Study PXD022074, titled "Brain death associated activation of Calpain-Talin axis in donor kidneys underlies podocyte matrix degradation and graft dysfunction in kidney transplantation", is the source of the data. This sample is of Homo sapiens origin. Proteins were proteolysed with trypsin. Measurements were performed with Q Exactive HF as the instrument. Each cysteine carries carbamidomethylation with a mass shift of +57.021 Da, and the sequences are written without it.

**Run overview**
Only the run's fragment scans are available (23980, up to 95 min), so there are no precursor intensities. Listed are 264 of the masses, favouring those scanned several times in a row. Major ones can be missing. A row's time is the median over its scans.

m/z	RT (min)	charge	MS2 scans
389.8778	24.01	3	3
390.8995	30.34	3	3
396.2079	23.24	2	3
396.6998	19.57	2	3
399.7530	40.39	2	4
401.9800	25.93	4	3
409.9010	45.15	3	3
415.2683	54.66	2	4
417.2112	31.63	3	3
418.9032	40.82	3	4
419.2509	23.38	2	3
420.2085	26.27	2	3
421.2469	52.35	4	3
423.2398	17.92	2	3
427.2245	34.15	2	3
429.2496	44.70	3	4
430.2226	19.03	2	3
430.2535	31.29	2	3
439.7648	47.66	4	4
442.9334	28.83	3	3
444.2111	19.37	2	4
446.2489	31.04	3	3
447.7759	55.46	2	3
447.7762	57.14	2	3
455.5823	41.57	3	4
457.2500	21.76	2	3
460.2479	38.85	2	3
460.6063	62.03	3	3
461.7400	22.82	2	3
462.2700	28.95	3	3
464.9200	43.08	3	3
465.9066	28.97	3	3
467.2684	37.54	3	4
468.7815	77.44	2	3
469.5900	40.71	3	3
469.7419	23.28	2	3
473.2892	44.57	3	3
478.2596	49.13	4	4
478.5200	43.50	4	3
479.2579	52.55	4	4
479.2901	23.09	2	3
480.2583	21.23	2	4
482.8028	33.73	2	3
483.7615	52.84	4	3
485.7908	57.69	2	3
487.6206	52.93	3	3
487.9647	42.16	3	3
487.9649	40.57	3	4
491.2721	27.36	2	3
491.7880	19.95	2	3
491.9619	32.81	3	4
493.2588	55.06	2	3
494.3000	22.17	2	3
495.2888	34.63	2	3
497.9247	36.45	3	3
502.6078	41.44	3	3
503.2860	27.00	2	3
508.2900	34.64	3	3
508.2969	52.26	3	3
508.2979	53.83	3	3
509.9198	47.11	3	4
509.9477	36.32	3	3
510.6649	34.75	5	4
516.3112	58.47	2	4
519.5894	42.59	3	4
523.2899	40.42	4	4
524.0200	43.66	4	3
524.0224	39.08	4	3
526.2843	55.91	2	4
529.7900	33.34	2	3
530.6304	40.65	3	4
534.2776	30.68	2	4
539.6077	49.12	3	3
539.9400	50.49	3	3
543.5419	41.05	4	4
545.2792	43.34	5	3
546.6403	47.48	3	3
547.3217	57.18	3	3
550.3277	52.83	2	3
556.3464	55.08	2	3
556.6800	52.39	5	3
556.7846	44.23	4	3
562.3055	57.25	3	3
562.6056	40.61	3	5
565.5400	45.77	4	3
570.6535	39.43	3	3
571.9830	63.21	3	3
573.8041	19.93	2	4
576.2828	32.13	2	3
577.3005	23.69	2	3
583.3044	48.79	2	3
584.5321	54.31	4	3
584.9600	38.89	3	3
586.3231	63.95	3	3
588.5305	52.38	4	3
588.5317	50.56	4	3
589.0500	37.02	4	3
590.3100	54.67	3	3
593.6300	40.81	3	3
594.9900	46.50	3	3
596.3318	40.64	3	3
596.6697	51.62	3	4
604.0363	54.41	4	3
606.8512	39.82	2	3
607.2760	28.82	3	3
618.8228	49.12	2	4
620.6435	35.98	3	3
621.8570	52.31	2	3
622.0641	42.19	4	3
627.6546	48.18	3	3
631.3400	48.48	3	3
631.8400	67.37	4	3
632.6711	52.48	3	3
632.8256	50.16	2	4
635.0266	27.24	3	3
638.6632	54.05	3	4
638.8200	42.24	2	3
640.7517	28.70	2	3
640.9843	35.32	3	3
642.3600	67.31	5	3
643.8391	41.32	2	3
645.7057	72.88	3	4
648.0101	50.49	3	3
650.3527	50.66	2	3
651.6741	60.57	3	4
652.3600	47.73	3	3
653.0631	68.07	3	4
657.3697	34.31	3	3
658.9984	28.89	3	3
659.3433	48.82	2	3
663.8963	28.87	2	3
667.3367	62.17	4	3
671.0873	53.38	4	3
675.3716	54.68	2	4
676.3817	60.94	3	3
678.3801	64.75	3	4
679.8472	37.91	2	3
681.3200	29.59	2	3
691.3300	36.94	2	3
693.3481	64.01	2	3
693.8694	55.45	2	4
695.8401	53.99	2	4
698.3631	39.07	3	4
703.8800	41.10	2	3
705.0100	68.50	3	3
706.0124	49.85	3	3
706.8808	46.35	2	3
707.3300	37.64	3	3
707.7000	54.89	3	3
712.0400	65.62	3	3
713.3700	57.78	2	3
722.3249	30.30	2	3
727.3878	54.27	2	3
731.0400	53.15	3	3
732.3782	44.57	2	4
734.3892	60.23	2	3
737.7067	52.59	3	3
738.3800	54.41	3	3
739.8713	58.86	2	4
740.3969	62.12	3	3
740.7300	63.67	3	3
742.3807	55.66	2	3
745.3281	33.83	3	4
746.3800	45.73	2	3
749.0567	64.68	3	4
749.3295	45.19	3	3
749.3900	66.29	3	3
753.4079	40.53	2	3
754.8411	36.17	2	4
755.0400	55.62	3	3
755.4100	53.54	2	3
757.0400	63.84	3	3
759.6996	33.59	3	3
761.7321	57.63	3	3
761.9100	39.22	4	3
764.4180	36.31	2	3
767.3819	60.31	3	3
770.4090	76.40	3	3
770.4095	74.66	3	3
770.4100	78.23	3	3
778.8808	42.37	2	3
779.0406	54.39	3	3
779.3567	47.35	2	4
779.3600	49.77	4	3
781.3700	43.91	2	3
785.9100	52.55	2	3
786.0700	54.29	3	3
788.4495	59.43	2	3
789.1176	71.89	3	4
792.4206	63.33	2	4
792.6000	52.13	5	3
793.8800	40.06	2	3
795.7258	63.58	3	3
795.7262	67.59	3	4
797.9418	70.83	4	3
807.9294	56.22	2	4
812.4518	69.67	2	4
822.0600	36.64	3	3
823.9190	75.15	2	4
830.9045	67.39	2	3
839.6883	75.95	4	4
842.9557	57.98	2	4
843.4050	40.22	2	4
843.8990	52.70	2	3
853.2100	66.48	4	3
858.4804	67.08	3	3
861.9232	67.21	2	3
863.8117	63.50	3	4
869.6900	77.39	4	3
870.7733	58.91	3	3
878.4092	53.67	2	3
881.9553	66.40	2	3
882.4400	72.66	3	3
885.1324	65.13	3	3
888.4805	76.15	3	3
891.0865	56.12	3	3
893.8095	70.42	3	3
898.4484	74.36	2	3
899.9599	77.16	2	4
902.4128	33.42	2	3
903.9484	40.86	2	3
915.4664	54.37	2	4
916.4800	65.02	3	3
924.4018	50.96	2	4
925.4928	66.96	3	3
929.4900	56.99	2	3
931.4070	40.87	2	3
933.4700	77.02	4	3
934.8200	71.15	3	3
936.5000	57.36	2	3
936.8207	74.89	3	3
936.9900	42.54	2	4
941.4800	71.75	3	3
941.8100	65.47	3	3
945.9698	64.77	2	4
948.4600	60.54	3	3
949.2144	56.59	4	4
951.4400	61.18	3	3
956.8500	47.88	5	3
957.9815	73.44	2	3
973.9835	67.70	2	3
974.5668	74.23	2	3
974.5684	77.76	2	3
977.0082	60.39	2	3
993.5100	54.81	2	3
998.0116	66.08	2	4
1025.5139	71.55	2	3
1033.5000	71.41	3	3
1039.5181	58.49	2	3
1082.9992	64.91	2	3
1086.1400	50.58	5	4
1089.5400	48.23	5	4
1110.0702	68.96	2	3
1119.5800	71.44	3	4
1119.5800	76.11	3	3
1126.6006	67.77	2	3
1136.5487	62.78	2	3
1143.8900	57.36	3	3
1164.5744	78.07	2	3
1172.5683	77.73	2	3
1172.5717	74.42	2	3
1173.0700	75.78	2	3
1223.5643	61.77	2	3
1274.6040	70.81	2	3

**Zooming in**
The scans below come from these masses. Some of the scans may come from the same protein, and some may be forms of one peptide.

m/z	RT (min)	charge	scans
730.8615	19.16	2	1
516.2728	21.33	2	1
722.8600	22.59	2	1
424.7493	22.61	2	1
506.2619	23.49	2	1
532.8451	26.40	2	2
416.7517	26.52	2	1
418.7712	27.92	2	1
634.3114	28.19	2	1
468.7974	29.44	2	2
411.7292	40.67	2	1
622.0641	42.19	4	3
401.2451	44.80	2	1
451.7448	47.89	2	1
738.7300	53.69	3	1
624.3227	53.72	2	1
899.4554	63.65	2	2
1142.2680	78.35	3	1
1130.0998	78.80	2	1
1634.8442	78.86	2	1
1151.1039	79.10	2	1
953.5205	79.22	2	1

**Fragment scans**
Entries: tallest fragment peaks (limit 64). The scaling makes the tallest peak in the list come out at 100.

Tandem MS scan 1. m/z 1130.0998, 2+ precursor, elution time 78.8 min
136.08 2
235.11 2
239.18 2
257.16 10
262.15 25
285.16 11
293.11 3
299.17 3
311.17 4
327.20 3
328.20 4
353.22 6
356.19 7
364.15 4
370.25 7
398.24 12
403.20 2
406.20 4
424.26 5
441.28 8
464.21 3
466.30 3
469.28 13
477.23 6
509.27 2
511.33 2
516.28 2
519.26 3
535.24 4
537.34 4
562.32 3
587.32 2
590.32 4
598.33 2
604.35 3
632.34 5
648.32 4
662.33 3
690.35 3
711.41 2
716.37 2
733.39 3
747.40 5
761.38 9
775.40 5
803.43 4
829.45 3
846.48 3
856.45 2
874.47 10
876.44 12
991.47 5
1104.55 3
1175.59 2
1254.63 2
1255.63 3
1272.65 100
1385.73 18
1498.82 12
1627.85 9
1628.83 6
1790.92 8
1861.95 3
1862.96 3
Sequences that fit:
1. AGGVLAYELLPALDEVLASDSR	99%
From: Alpha-N-acetylglucosaminidase (NAGLU, P54802)
Peaks accounted for: imm(Y) (136.08); int. AY (235.11); a4 (257.16); y2 (262.15); b4 (285.16); int. YE (293.11); int. GGVL (327.20); int. AYE (364.15); b5 (398.24); int. YEL (406.20); a6 (441.28); y4 (464.21); b6 (469.28); int. LAYE (477.23); a7 (604.35); b7 (632.34); a8 (733.39); y7 (747.40); b8 (761.38); a9 (846.48); b9-18 (856.45); b9 (874.47); y8 (876.44); y9 (991.47); y10 (1104.55); y11 (1175.59); y12-18 (1254.63); y12-18 iso1 (1255.63); y12 (1272.65); y13 (1385.73); y14 (1498.82); y15 (1627.85); y16 (1790.92); y17 (1861.95); y17 iso1 (1862.96)

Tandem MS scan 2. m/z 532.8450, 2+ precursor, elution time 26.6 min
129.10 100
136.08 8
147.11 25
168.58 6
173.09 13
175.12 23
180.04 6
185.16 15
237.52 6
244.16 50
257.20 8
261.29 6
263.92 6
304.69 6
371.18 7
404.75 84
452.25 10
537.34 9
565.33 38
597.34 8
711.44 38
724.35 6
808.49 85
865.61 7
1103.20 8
Sequences that fit:
1. KKPPGSLLPK	90%
From: Acyl-CoA dehydrogenase family member 11 (ACAD11, Q709F0)
Peaks accounted for: y1-18 (129.10); y1 (147.11); y2 (244.16); b2 (257.20); y8^2 (404.75); int. PPGSL (452.25); int. PPGSLL (565.33); y7 (711.44); y8 (808.49)

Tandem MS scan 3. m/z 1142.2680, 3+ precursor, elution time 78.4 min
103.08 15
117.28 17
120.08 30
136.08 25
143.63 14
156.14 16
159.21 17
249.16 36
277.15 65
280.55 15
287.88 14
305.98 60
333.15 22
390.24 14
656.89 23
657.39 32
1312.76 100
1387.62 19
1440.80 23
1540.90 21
Sequences that fit:
1. YLLGNNSSEDSFLFANIVQPLAETGLQLSKR	60%
From: Acyl-CoA dehydrogenase family member 11 (ACAD11, Q709F0), if the peptide is right
Peaks accounted for: imm(F) (120.08); imm(Y) (136.08); a2 (249.16); b2 (277.15); int. FAN (333.15); b3 (390.24); y12^2 (656.89); y12^2 iso1 (657.39); y12 (1312.76); y13 (1440.80)

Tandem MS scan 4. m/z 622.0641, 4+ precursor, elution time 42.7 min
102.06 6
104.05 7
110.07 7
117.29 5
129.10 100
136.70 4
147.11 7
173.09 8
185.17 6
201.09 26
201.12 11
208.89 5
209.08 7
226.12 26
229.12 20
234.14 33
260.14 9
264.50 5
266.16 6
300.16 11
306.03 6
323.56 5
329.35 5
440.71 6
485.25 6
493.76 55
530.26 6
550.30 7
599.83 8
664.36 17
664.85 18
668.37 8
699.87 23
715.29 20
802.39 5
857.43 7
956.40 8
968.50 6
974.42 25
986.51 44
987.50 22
Sequences that fit:
1. MKPGATGESDLAEVLPQHKFDSK	99%
From: Acyl-CoA dehydrogenase family member 11 (ACAD11, Q709F0)
Peaks accounted for: imm(E) (102.06); imm(M) (104.05); imm(H) (110.07); y1-18 (129.10); y1 (147.11); int. AT (173.09); int. AE (201.09); int. DL-28 (201.12); int. PQ (226.12); int. DL (229.12); y2 (234.14); b2 (260.14); int. HK (266.16); int. DLA (300.16); b5 (485.25); y8^2 (493.76); y9^2 (550.30); y10^2 (599.83); y11^2 (664.36); y12^2 (699.87); y15^2 (857.43); b10-18 (956.40); y8-18 (968.50); b10 (974.42); y8 (986.51)

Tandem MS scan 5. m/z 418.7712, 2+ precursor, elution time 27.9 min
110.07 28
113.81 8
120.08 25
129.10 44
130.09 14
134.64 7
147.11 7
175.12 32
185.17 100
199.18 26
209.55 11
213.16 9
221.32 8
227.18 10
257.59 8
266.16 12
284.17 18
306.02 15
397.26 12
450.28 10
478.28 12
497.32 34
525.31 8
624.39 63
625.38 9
Sequences that fit:
1. VIVQLHK	99%
From: Protein zer-1 homolog (ZER1, Q7Z7L7)
Peaks accounted for: imm(H) (110.07); y1-18 (129.10); y1-17 (130.09); y1 (147.11); a2 (185.17); b2 (213.16); y2-18 (266.16); y2 (284.17); y3 (397.26); int. VQLH (478.28); y4 (525.31); y5 (624.39)

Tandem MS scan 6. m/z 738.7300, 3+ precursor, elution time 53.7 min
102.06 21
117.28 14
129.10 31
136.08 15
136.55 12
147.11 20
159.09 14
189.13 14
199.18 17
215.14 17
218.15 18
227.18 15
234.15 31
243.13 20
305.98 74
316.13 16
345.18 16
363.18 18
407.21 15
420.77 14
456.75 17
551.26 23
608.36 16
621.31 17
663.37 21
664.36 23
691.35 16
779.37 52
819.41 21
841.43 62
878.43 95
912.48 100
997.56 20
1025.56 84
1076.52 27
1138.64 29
Sequences that fit:
1. VVERELDALLEQQNTIESK	90%
From: Conserved oligomeric Golgi complex subunit 4 (COG4, Q9H9E3)
Peaks accounted for: imm(E) (102.06); y1-18 (129.10); y1 (147.11); int. TI (215.14); int. LL (227.18); y2 (234.15); int. EL (243.13); y3-18 (345.18); y3 (363.18); b8^2 (456.75); y6 (691.35); y7 (819.41); b7 (841.43); b8 (912.48); a9 (997.56); b9 (1025.56); y9 (1076.52); b10 (1138.64)

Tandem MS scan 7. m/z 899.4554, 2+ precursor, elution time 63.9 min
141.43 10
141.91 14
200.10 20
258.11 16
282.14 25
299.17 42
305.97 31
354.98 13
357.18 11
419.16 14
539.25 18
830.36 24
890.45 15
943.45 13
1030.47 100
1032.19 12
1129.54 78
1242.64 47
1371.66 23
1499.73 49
Sequences that fit:
1. QAVQELVSLYYEEAR	99%
From: Alpha-N-acetylglucosaminidase (NAGLU, P54802)
Peaks accounted for: b2 (200.10); int. QE (258.11); b3-17 (282.14); b3 (299.17); int. VQE (357.18); b5-17 (539.25); y6 (830.36); prec-18^2 (890.45); y7 (943.45); y8 (1030.47); y9 (1129.54); y10 (1242.64); y11 (1371.66); y12 (1499.73)

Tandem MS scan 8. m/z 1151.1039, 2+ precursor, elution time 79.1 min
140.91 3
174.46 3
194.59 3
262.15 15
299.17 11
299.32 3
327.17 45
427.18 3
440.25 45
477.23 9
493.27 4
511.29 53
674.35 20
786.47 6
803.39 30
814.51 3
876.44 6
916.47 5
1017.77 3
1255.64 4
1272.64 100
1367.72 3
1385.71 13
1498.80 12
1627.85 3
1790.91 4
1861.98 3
Sequences that fit:
1. [Acetyl]-AGGVLAYELLPALDEVLASDSR	40%
From: Alpha-N-acetylglucosaminidase (NAGLU, P54802), if the peptide is right
Peaks accounted for: y2 (262.15); a4 (299.17); b4 (327.17); b5 (440.25); int. LAYE (477.23); b6-18 (493.27); b6 (511.29); b7 (674.35); b8 (803.39); y8 (876.44); b9 (916.47); y12 (1272.64); y13-18 (1367.72); y13 (1385.71); y14 (1498.80); y15 (1627.85); y16 (1790.91)

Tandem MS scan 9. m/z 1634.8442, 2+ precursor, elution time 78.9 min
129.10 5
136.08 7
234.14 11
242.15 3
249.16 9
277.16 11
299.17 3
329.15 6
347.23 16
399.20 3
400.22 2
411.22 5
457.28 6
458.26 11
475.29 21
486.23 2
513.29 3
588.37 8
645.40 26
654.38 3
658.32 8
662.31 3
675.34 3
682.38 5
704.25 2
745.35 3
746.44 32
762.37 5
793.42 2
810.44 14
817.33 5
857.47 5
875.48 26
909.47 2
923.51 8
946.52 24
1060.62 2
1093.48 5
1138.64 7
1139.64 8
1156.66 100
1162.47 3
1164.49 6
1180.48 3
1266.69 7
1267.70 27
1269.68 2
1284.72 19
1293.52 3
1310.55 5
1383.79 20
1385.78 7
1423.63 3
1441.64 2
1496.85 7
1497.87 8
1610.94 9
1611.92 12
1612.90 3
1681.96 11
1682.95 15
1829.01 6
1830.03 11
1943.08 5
Sequences that fit:
1. YLLGNNSSEDSFLFANIVQPLAETGLQLSK	99%
From: Acyl-CoA dehydrogenase family member 11 (ACAD11, Q709F0)
Peaks accounted for: y1-18 (129.10); imm(Y) (136.08); y2 (234.14); int. LQ (242.15); a2 (249.16); b2 (277.16); int. ANI (299.17); y3 (347.23); int. LGNN (399.20); int. TGLQ (400.22); int. PLAE (411.22); y4-18 (457.28); y4-17 (458.26); y4 (475.29); y5 (588.37); y6 (645.40); b6-17 (658.32); b6 (675.34); b7-17 (745.35); y7 (746.44); b7 (762.37); y8-18 (857.47); y8 (875.48); y9 (946.52); b10 (1093.48); y11-18 (1138.64); y11-17 (1139.64); y11 (1156.66); y12-18 (1266.69); y12-17 (1267.70); y12 (1284.72); b12-17 (1310.55); y13 (1383.79); b13-17 (1423.63); y14 (1496.85); y14 iso1 (1497.87); y15 (1610.94); y16 (1681.96); y16 iso1 (1682.95); y17 (1829.01)

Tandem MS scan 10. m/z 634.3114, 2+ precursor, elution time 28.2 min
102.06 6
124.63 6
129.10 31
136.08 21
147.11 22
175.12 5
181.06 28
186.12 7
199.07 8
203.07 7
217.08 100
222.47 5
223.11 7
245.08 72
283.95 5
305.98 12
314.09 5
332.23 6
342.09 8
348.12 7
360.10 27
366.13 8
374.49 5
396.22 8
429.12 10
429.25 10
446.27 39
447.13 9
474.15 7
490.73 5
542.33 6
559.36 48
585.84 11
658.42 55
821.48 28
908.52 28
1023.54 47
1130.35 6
Sequences that fit:
1. DEDSYVINGKK	99%
From: Acyl-CoA dehydrogenase family member 11 (ACAD11, Q709F0)
Peaks accounted for: imm(E) (102.06); y1-18 (129.10); imm(Y) (136.08); y1 (147.11); int. GK (186.12); int. DS (203.07); a2 (217.08); b2 (245.08); y3 (332.23); b3-18 (342.09); int. DSY-18 (348.12); b3 (360.10); int. DSY (366.13); b4-18 (429.12); y4-17 (429.25); y4 (446.27); b4 (447.13); y5-17 (542.33); y5 (559.36); y6 (658.42); y7 (821.48); y8 (908.52); y9 (1023.54)

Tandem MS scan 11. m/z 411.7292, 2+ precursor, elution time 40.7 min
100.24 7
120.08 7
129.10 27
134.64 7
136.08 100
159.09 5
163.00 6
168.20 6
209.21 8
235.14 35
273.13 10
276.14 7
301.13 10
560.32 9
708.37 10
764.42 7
Sequences that fit: unidentified

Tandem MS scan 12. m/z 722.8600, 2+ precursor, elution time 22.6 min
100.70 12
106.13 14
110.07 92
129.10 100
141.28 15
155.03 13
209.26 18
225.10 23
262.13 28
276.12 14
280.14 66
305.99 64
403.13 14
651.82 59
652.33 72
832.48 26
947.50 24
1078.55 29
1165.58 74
Sequences that fit:
1. AAHSMDTLGSAGAKK	90%
From: Acyl-CoA dehydrogenase family member 11 (ACAD11, Q709F0)
Peaks accounted for: imm(H) (110.07); y1-18 (129.10); int. HS (225.10); b3-18 (262.13); b3 (280.14); y13^2 (651.82); y13^2 iso1 (652.33); y9 (832.48); y10 (947.50); y11 (1078.55); y12 (1165.58)

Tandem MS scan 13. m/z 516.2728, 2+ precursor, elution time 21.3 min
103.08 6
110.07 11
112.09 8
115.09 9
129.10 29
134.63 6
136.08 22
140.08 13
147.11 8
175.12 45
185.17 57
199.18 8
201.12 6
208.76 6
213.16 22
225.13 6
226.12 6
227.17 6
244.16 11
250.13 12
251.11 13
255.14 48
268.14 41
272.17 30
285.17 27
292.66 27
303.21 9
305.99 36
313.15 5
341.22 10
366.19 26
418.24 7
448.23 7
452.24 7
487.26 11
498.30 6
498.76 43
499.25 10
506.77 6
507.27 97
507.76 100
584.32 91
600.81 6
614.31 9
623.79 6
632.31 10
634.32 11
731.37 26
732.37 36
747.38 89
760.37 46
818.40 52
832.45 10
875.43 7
Sequences that fit:
1. QRYPSQPR	99%
From: Alpha-N-acetylglucosaminidase (NAGLU, P54802)
Peaks accounted for: imm(R-17) (112.09); imm(Y) (136.08); y1 (175.12); int. QP (226.12); y2-17 (255.14); b2-17 (268.14); y2 (272.17); b2 (285.17); y5^2 (292.66); int. PSQ (313.15); b3 (448.23); y4 (487.26); prec-18^2 (507.27); prec-17^2 (507.76); y5 (584.32); b5-18 (614.31); b5 (632.31); a6 (732.37); y6 (747.38); b6 (760.37)

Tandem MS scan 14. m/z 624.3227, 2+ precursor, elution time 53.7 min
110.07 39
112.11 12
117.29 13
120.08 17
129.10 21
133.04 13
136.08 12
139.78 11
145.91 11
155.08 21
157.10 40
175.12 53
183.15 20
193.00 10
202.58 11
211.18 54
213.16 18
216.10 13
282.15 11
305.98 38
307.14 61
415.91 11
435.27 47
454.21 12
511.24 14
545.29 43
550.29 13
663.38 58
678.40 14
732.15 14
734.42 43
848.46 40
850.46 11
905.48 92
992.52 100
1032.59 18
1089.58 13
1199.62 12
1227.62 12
Sequences that fit:
1. TGPSGNALDLFR	99%
From: Solute carrier family 22 member 13 (SLC22A13, Q9Y226)
Peaks accounted for: imm(F) (120.08); int. GP (155.08); y1 (175.12); y3 (435.27); y10^2 (545.29); y4 (550.29); y5 (663.38); y6 (734.42); y7 (848.46); y8 (905.48); y9 (992.52)

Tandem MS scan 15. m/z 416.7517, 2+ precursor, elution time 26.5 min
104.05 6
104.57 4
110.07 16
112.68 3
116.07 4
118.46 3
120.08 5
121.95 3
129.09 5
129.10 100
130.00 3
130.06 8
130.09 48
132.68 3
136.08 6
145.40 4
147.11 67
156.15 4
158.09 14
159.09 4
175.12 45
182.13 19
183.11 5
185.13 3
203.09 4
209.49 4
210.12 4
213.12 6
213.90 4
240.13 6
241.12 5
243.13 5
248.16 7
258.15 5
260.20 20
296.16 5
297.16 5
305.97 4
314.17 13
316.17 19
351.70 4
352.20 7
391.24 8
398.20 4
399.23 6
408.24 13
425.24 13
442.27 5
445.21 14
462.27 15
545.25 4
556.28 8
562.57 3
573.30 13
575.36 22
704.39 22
Sequences that fit:
1. KEIAMIK	99%
From: Acyl-CoA dehydrogenase family member 11 (ACAD11, Q709F0) (or a close relative)
Peaks accounted for: imm(M) (104.05); y1-18 (129.10); y1-17 (130.09); y1 (147.11); int. IA (185.13); int. AM (203.09); b4-17^2 (213.12); b2-18 (240.13); b2-17 (241.12); int. EI (243.13); b2 (258.15); y2 (260.20); int. EIA-18 (296.16); int. EIA (314.17); int. IAM (316.17); y3 (391.24); prec-17^2 (408.24); b4-17 (425.24); b4 (442.27); int. EIAM (445.21); y4 (462.27); b5-17 (556.28); b5 (573.30); y5 (575.36); y6 (704.39)

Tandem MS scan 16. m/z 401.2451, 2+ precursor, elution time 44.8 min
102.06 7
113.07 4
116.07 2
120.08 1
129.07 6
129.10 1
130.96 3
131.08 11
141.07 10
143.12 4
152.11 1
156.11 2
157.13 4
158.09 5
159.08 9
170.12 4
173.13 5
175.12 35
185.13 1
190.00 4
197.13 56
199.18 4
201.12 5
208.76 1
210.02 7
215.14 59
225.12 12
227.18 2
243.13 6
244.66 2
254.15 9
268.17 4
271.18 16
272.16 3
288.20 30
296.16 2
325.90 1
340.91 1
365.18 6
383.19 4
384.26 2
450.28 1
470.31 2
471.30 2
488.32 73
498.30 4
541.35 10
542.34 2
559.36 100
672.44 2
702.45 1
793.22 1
Sequences that fit:
1. ELASLLR	98%
From: Alpha-N-acetylglucosaminidase (NAGLU, P54802) (or a close relative)
Peaks accounted for: a1 (102.06); int. AS-28 (131.08); int. AS-18 (141.07); int. LA-28 (157.13); y1-17 (158.09); int. AS (159.08); int. SL-28 (173.13); y1 (175.12); int. LA (185.13); int. LL-28 (199.18); int. SL (201.12); a2 (215.14); b2-18 (225.12); int. LL (227.18); b2 (243.13); y4^2 (244.66); int. LAS-18 (254.15); y2-17 (271.18); int. LAS (272.16); y2 (288.20); b3-18 (296.16); b4-18 (383.19); y3-17 (384.26); y4-18 (470.31); y4-17 (471.30); y4 (488.32); y5-18 (541.35); y5 (559.36); y6 (672.44)

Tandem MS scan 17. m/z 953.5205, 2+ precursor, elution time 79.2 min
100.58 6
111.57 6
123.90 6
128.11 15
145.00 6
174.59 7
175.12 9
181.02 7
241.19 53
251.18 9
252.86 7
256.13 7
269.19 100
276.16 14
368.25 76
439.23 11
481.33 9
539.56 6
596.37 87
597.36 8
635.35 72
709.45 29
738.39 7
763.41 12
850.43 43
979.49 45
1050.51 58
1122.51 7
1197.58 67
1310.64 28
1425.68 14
Sequences that fit:
1. [Acetyl]-LLVLDLFAESQPVYTR	90%
From: Alpha-N-acetylglucosaminidase (NAGLU, P54802)
Peaks accounted for: a1 (128.11); y1 (175.12); a2 (241.19); b2-18 (251.18); b2 (269.19); y2 (276.16); b3 (368.25); y3 (439.23); b4 (481.33); b5 (596.37); y5 (635.35); b6 (709.45); y6 (763.41); y7 (850.43); y8 (979.49); y9 (1050.51); y10 (1197.58); y12 (1425.68)

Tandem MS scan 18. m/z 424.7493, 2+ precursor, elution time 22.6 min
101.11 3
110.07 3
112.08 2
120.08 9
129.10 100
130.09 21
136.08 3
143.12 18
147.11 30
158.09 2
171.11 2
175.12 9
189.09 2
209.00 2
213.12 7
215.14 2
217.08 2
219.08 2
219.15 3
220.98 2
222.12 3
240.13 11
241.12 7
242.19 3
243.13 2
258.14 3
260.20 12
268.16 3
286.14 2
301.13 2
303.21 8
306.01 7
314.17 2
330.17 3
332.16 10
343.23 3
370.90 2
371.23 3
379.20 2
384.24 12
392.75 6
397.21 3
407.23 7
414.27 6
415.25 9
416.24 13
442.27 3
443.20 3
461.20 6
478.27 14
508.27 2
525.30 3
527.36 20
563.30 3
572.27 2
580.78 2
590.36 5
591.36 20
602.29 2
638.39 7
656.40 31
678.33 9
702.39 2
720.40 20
Relative to scan 15, this peptide measures about 16.00 Da heavier. Shared peaks include scan 15's b2, b4, y1 and y2. Shifted by that mass: scan 15's y3 to 407.23, y4 to 478.27, y5 to 591.36, y6 to 720.40.
Sequences that fit:
1. KEIAM[Oxidation]IK	99%
From: Acyl-CoA dehydrogenase family member 11 (ACAD11, Q709F0) (or a close relative)
Peaks accounted for: a1 (101.11); y1-18 (129.10); y1-17 (130.09); y1 (147.11); b4-17^2 (213.12); b2-18 (240.13); b2-17 (241.12); y2-18 (242.19); b2 (258.14); y2 (260.20); b5-18^2 (286.14); int. EIA (314.17); int. IAM[Oxidation] (332.16); a3 (343.23); b3 (371.23); prec-64^2 (392.75); y3 (407.23); a4 (414.27); prec-17^2 (416.24); b4 (442.27); int. EIAM[Oxidation] (461.20); y4 (478.27); b5-64 (525.30); y5-64 (527.36); b5-17 (572.27); y5 (591.36); b6-64 (638.39); y6-64 (656.40); b6 (702.39); y6 (720.40)

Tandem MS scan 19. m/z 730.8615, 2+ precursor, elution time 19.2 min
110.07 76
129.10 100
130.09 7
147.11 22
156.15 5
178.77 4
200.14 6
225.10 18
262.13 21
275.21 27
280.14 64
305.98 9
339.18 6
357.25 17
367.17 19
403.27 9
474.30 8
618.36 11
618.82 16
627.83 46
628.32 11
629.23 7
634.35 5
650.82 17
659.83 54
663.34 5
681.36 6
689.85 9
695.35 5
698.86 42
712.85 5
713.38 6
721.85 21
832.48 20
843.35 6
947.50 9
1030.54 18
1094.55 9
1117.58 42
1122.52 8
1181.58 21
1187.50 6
Compared with scan 12, this peptide measures about 16.00 Da heavier. Recurring here: that scan's b3, y9 and y10. Shifted by that mass, divided by the ion's charge: that scan's y11 to 1094.55, y12 to 1181.58, y13^2 to 659.83.
Sequences that fit:
1. AAHSM[Oxidation]DTLGSAGAKK	99%
From: Acyl-CoA dehydrogenase family member 11 (ACAD11, Q709F0)
Peaks accounted for: imm(H) (110.07); y1-18 (129.10); y1-17 (130.09); y1 (147.11); int. AK (200.14); int. HS (225.10); b3-18 (262.13); y2 (275.21); b3 (280.14); b4 (367.17); y4 (403.27); y5 (474.30); y7 (618.36); y13-64^2 (627.83); b6 (629.23); y13-18^2 (650.82); y13^2 (659.83); y14^2 (695.35); prec-64^2 (698.86); prec-18^2 (721.85); y9 (832.48); y10 (947.50); y11-64 (1030.54); y11 (1094.55); y12-64 (1117.58); b13-64 (1122.52); y12 (1181.58)

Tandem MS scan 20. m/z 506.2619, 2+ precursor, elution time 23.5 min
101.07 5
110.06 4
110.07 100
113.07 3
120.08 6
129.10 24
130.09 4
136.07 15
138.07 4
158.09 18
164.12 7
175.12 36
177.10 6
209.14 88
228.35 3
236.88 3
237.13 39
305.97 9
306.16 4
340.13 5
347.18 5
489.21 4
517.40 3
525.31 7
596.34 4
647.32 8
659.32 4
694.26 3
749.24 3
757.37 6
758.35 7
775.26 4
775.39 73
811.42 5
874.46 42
Sequences that fit:
1. HVQNNLMR	99%
From: Conserved oligomeric Golgi complex subunit 4 (COG4, Q9H9E3)
Peaks accounted for: imm(Q) (101.07); imm(H) (110.07); y1-17 (158.09); y1 (175.12); a2 (209.14); b2 (237.13); y2 (306.16); b3-18 (347.18); y6-17 (758.35); y6 (775.39); y7 (874.46)

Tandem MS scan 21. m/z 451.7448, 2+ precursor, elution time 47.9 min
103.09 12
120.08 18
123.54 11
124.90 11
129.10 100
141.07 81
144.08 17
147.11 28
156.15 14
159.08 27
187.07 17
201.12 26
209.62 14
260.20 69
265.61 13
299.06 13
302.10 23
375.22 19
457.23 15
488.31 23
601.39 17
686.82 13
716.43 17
Sequences that fit:
1. ADDILDLK	99%
From: Conserved oligomeric Golgi complex subunit 4 (COG4, Q9H9E3)
Peaks accounted for: y1-18 (129.10); y1 (147.11); a2 (159.08); b2 (187.07); y2 (260.20); b3 (302.10); y3 (375.22); int. DDIL (457.23); y4 (488.31); y5 (601.39); y6 (716.43)

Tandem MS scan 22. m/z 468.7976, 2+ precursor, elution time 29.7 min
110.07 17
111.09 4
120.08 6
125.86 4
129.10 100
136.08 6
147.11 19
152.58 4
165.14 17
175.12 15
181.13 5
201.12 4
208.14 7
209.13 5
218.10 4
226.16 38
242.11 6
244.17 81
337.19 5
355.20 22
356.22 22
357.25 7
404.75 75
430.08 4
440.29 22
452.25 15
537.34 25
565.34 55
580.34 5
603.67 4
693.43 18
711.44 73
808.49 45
Against scan 2, this peptide measures about 128.09 Da lighter. Shared peaks include that scan's y1, y2, y7, y8 and y8^2.
Sequences that fit:
1. KPPGSLLPK	99%
From: Acyl-CoA dehydrogenase family member 11 (ACAD11, Q709F0)
Peaks accounted for: y1-18 (129.10); y1 (147.11); int. SL (201.12); b2-18 (208.14); b2-17 (209.13); b2 (226.16); int. PGS (242.11); y2 (244.17); int. PGSL (355.20); y7^2 (356.22); y3 (357.25); y8^2 (404.75); int. PPGSL (452.25); int. PPGSLL (565.34); b6 (580.34); b7 (693.43); y7 (711.44); y8 (808.49)

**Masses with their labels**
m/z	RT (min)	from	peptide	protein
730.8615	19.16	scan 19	AAHSM[Oxidation]DTLGSAGAKK	ACAD11
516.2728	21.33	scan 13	QRYPSQPR	NAGLU
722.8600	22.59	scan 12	AAHSMDTLGSAGAKK	ACAD11
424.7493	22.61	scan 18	KEIAM[Oxidation]IK	ACAD11 (or a close relative)
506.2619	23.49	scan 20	HVQNNLMR	COG4
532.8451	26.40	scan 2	KKPPGSLLPK	ACAD11
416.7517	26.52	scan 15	KEIAMIK	ACAD11 (or a close relative)
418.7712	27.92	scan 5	VIVQLHK	ZER1
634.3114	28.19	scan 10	DEDSYVINGKK	ACAD11
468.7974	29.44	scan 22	KPPGSLLPK	ACAD11
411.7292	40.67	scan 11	unlabelled	-
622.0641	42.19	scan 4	MKPGATGESDLAEVLPQHKFDSK	ACAD11
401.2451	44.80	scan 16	ELASLLR	NAGLU (or a close relative)
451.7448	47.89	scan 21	ADDILDLK	COG4
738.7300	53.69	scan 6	VVERELDALLEQQNTIESK	COG4
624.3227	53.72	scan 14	TGPSGNALDLFR	SLC22A13
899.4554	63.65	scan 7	QAVQELVSLYYEEAR	NAGLU
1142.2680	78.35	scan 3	YLLGNNSSEDSFLFANIVQPLAETGLQLSKR (uncertain)	ACAD11, if the peptide is right
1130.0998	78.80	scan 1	AGGVLAYELLPALDEVLASDSR	NAGLU
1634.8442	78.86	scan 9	YLLGNNSSEDSFLFANIVQPLAETGLQLSK	ACAD11
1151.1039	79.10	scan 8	[Acetyl]-AGGVLAYELLPALDEVLASDSR (only a guess)	NAGLU, if the peptide is right
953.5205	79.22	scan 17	[Acetyl]-LLVLDLFAESQPVYTR	NAGLU

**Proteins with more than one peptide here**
- Scans 1, 7, 13, 16 and 17: 5 peptides of Alpha-N-acetylglucosaminidase (NAGLU, P54802). These scans cover residues 378-393, 566-580, 587-615 and 713-720 of its 743 residues. 1 of the peptides could also come from a close relative. Scan 8 may belong here too.
- Scans 2, 4, 9, 10, 12, 15, 18, 19 and 22: 7 peptides of Acyl-CoA dehydrogenase family member 11 (ACAD11, Q709F0). These scans cover residues 1-23, 71-80, 327-356, 526-536 and 691-711 of its 780 residues. 1 of the peptides could also come from a close relative. Scan 3 may belong here too.
- Scans 6, 20 and 21: 3 peptides of Conserved oligomeric Golgi complex subunit 4 (COG4, Q9H9E3). These scans cover residues 55-73, 129-136 and 333-340 of its 785 residues.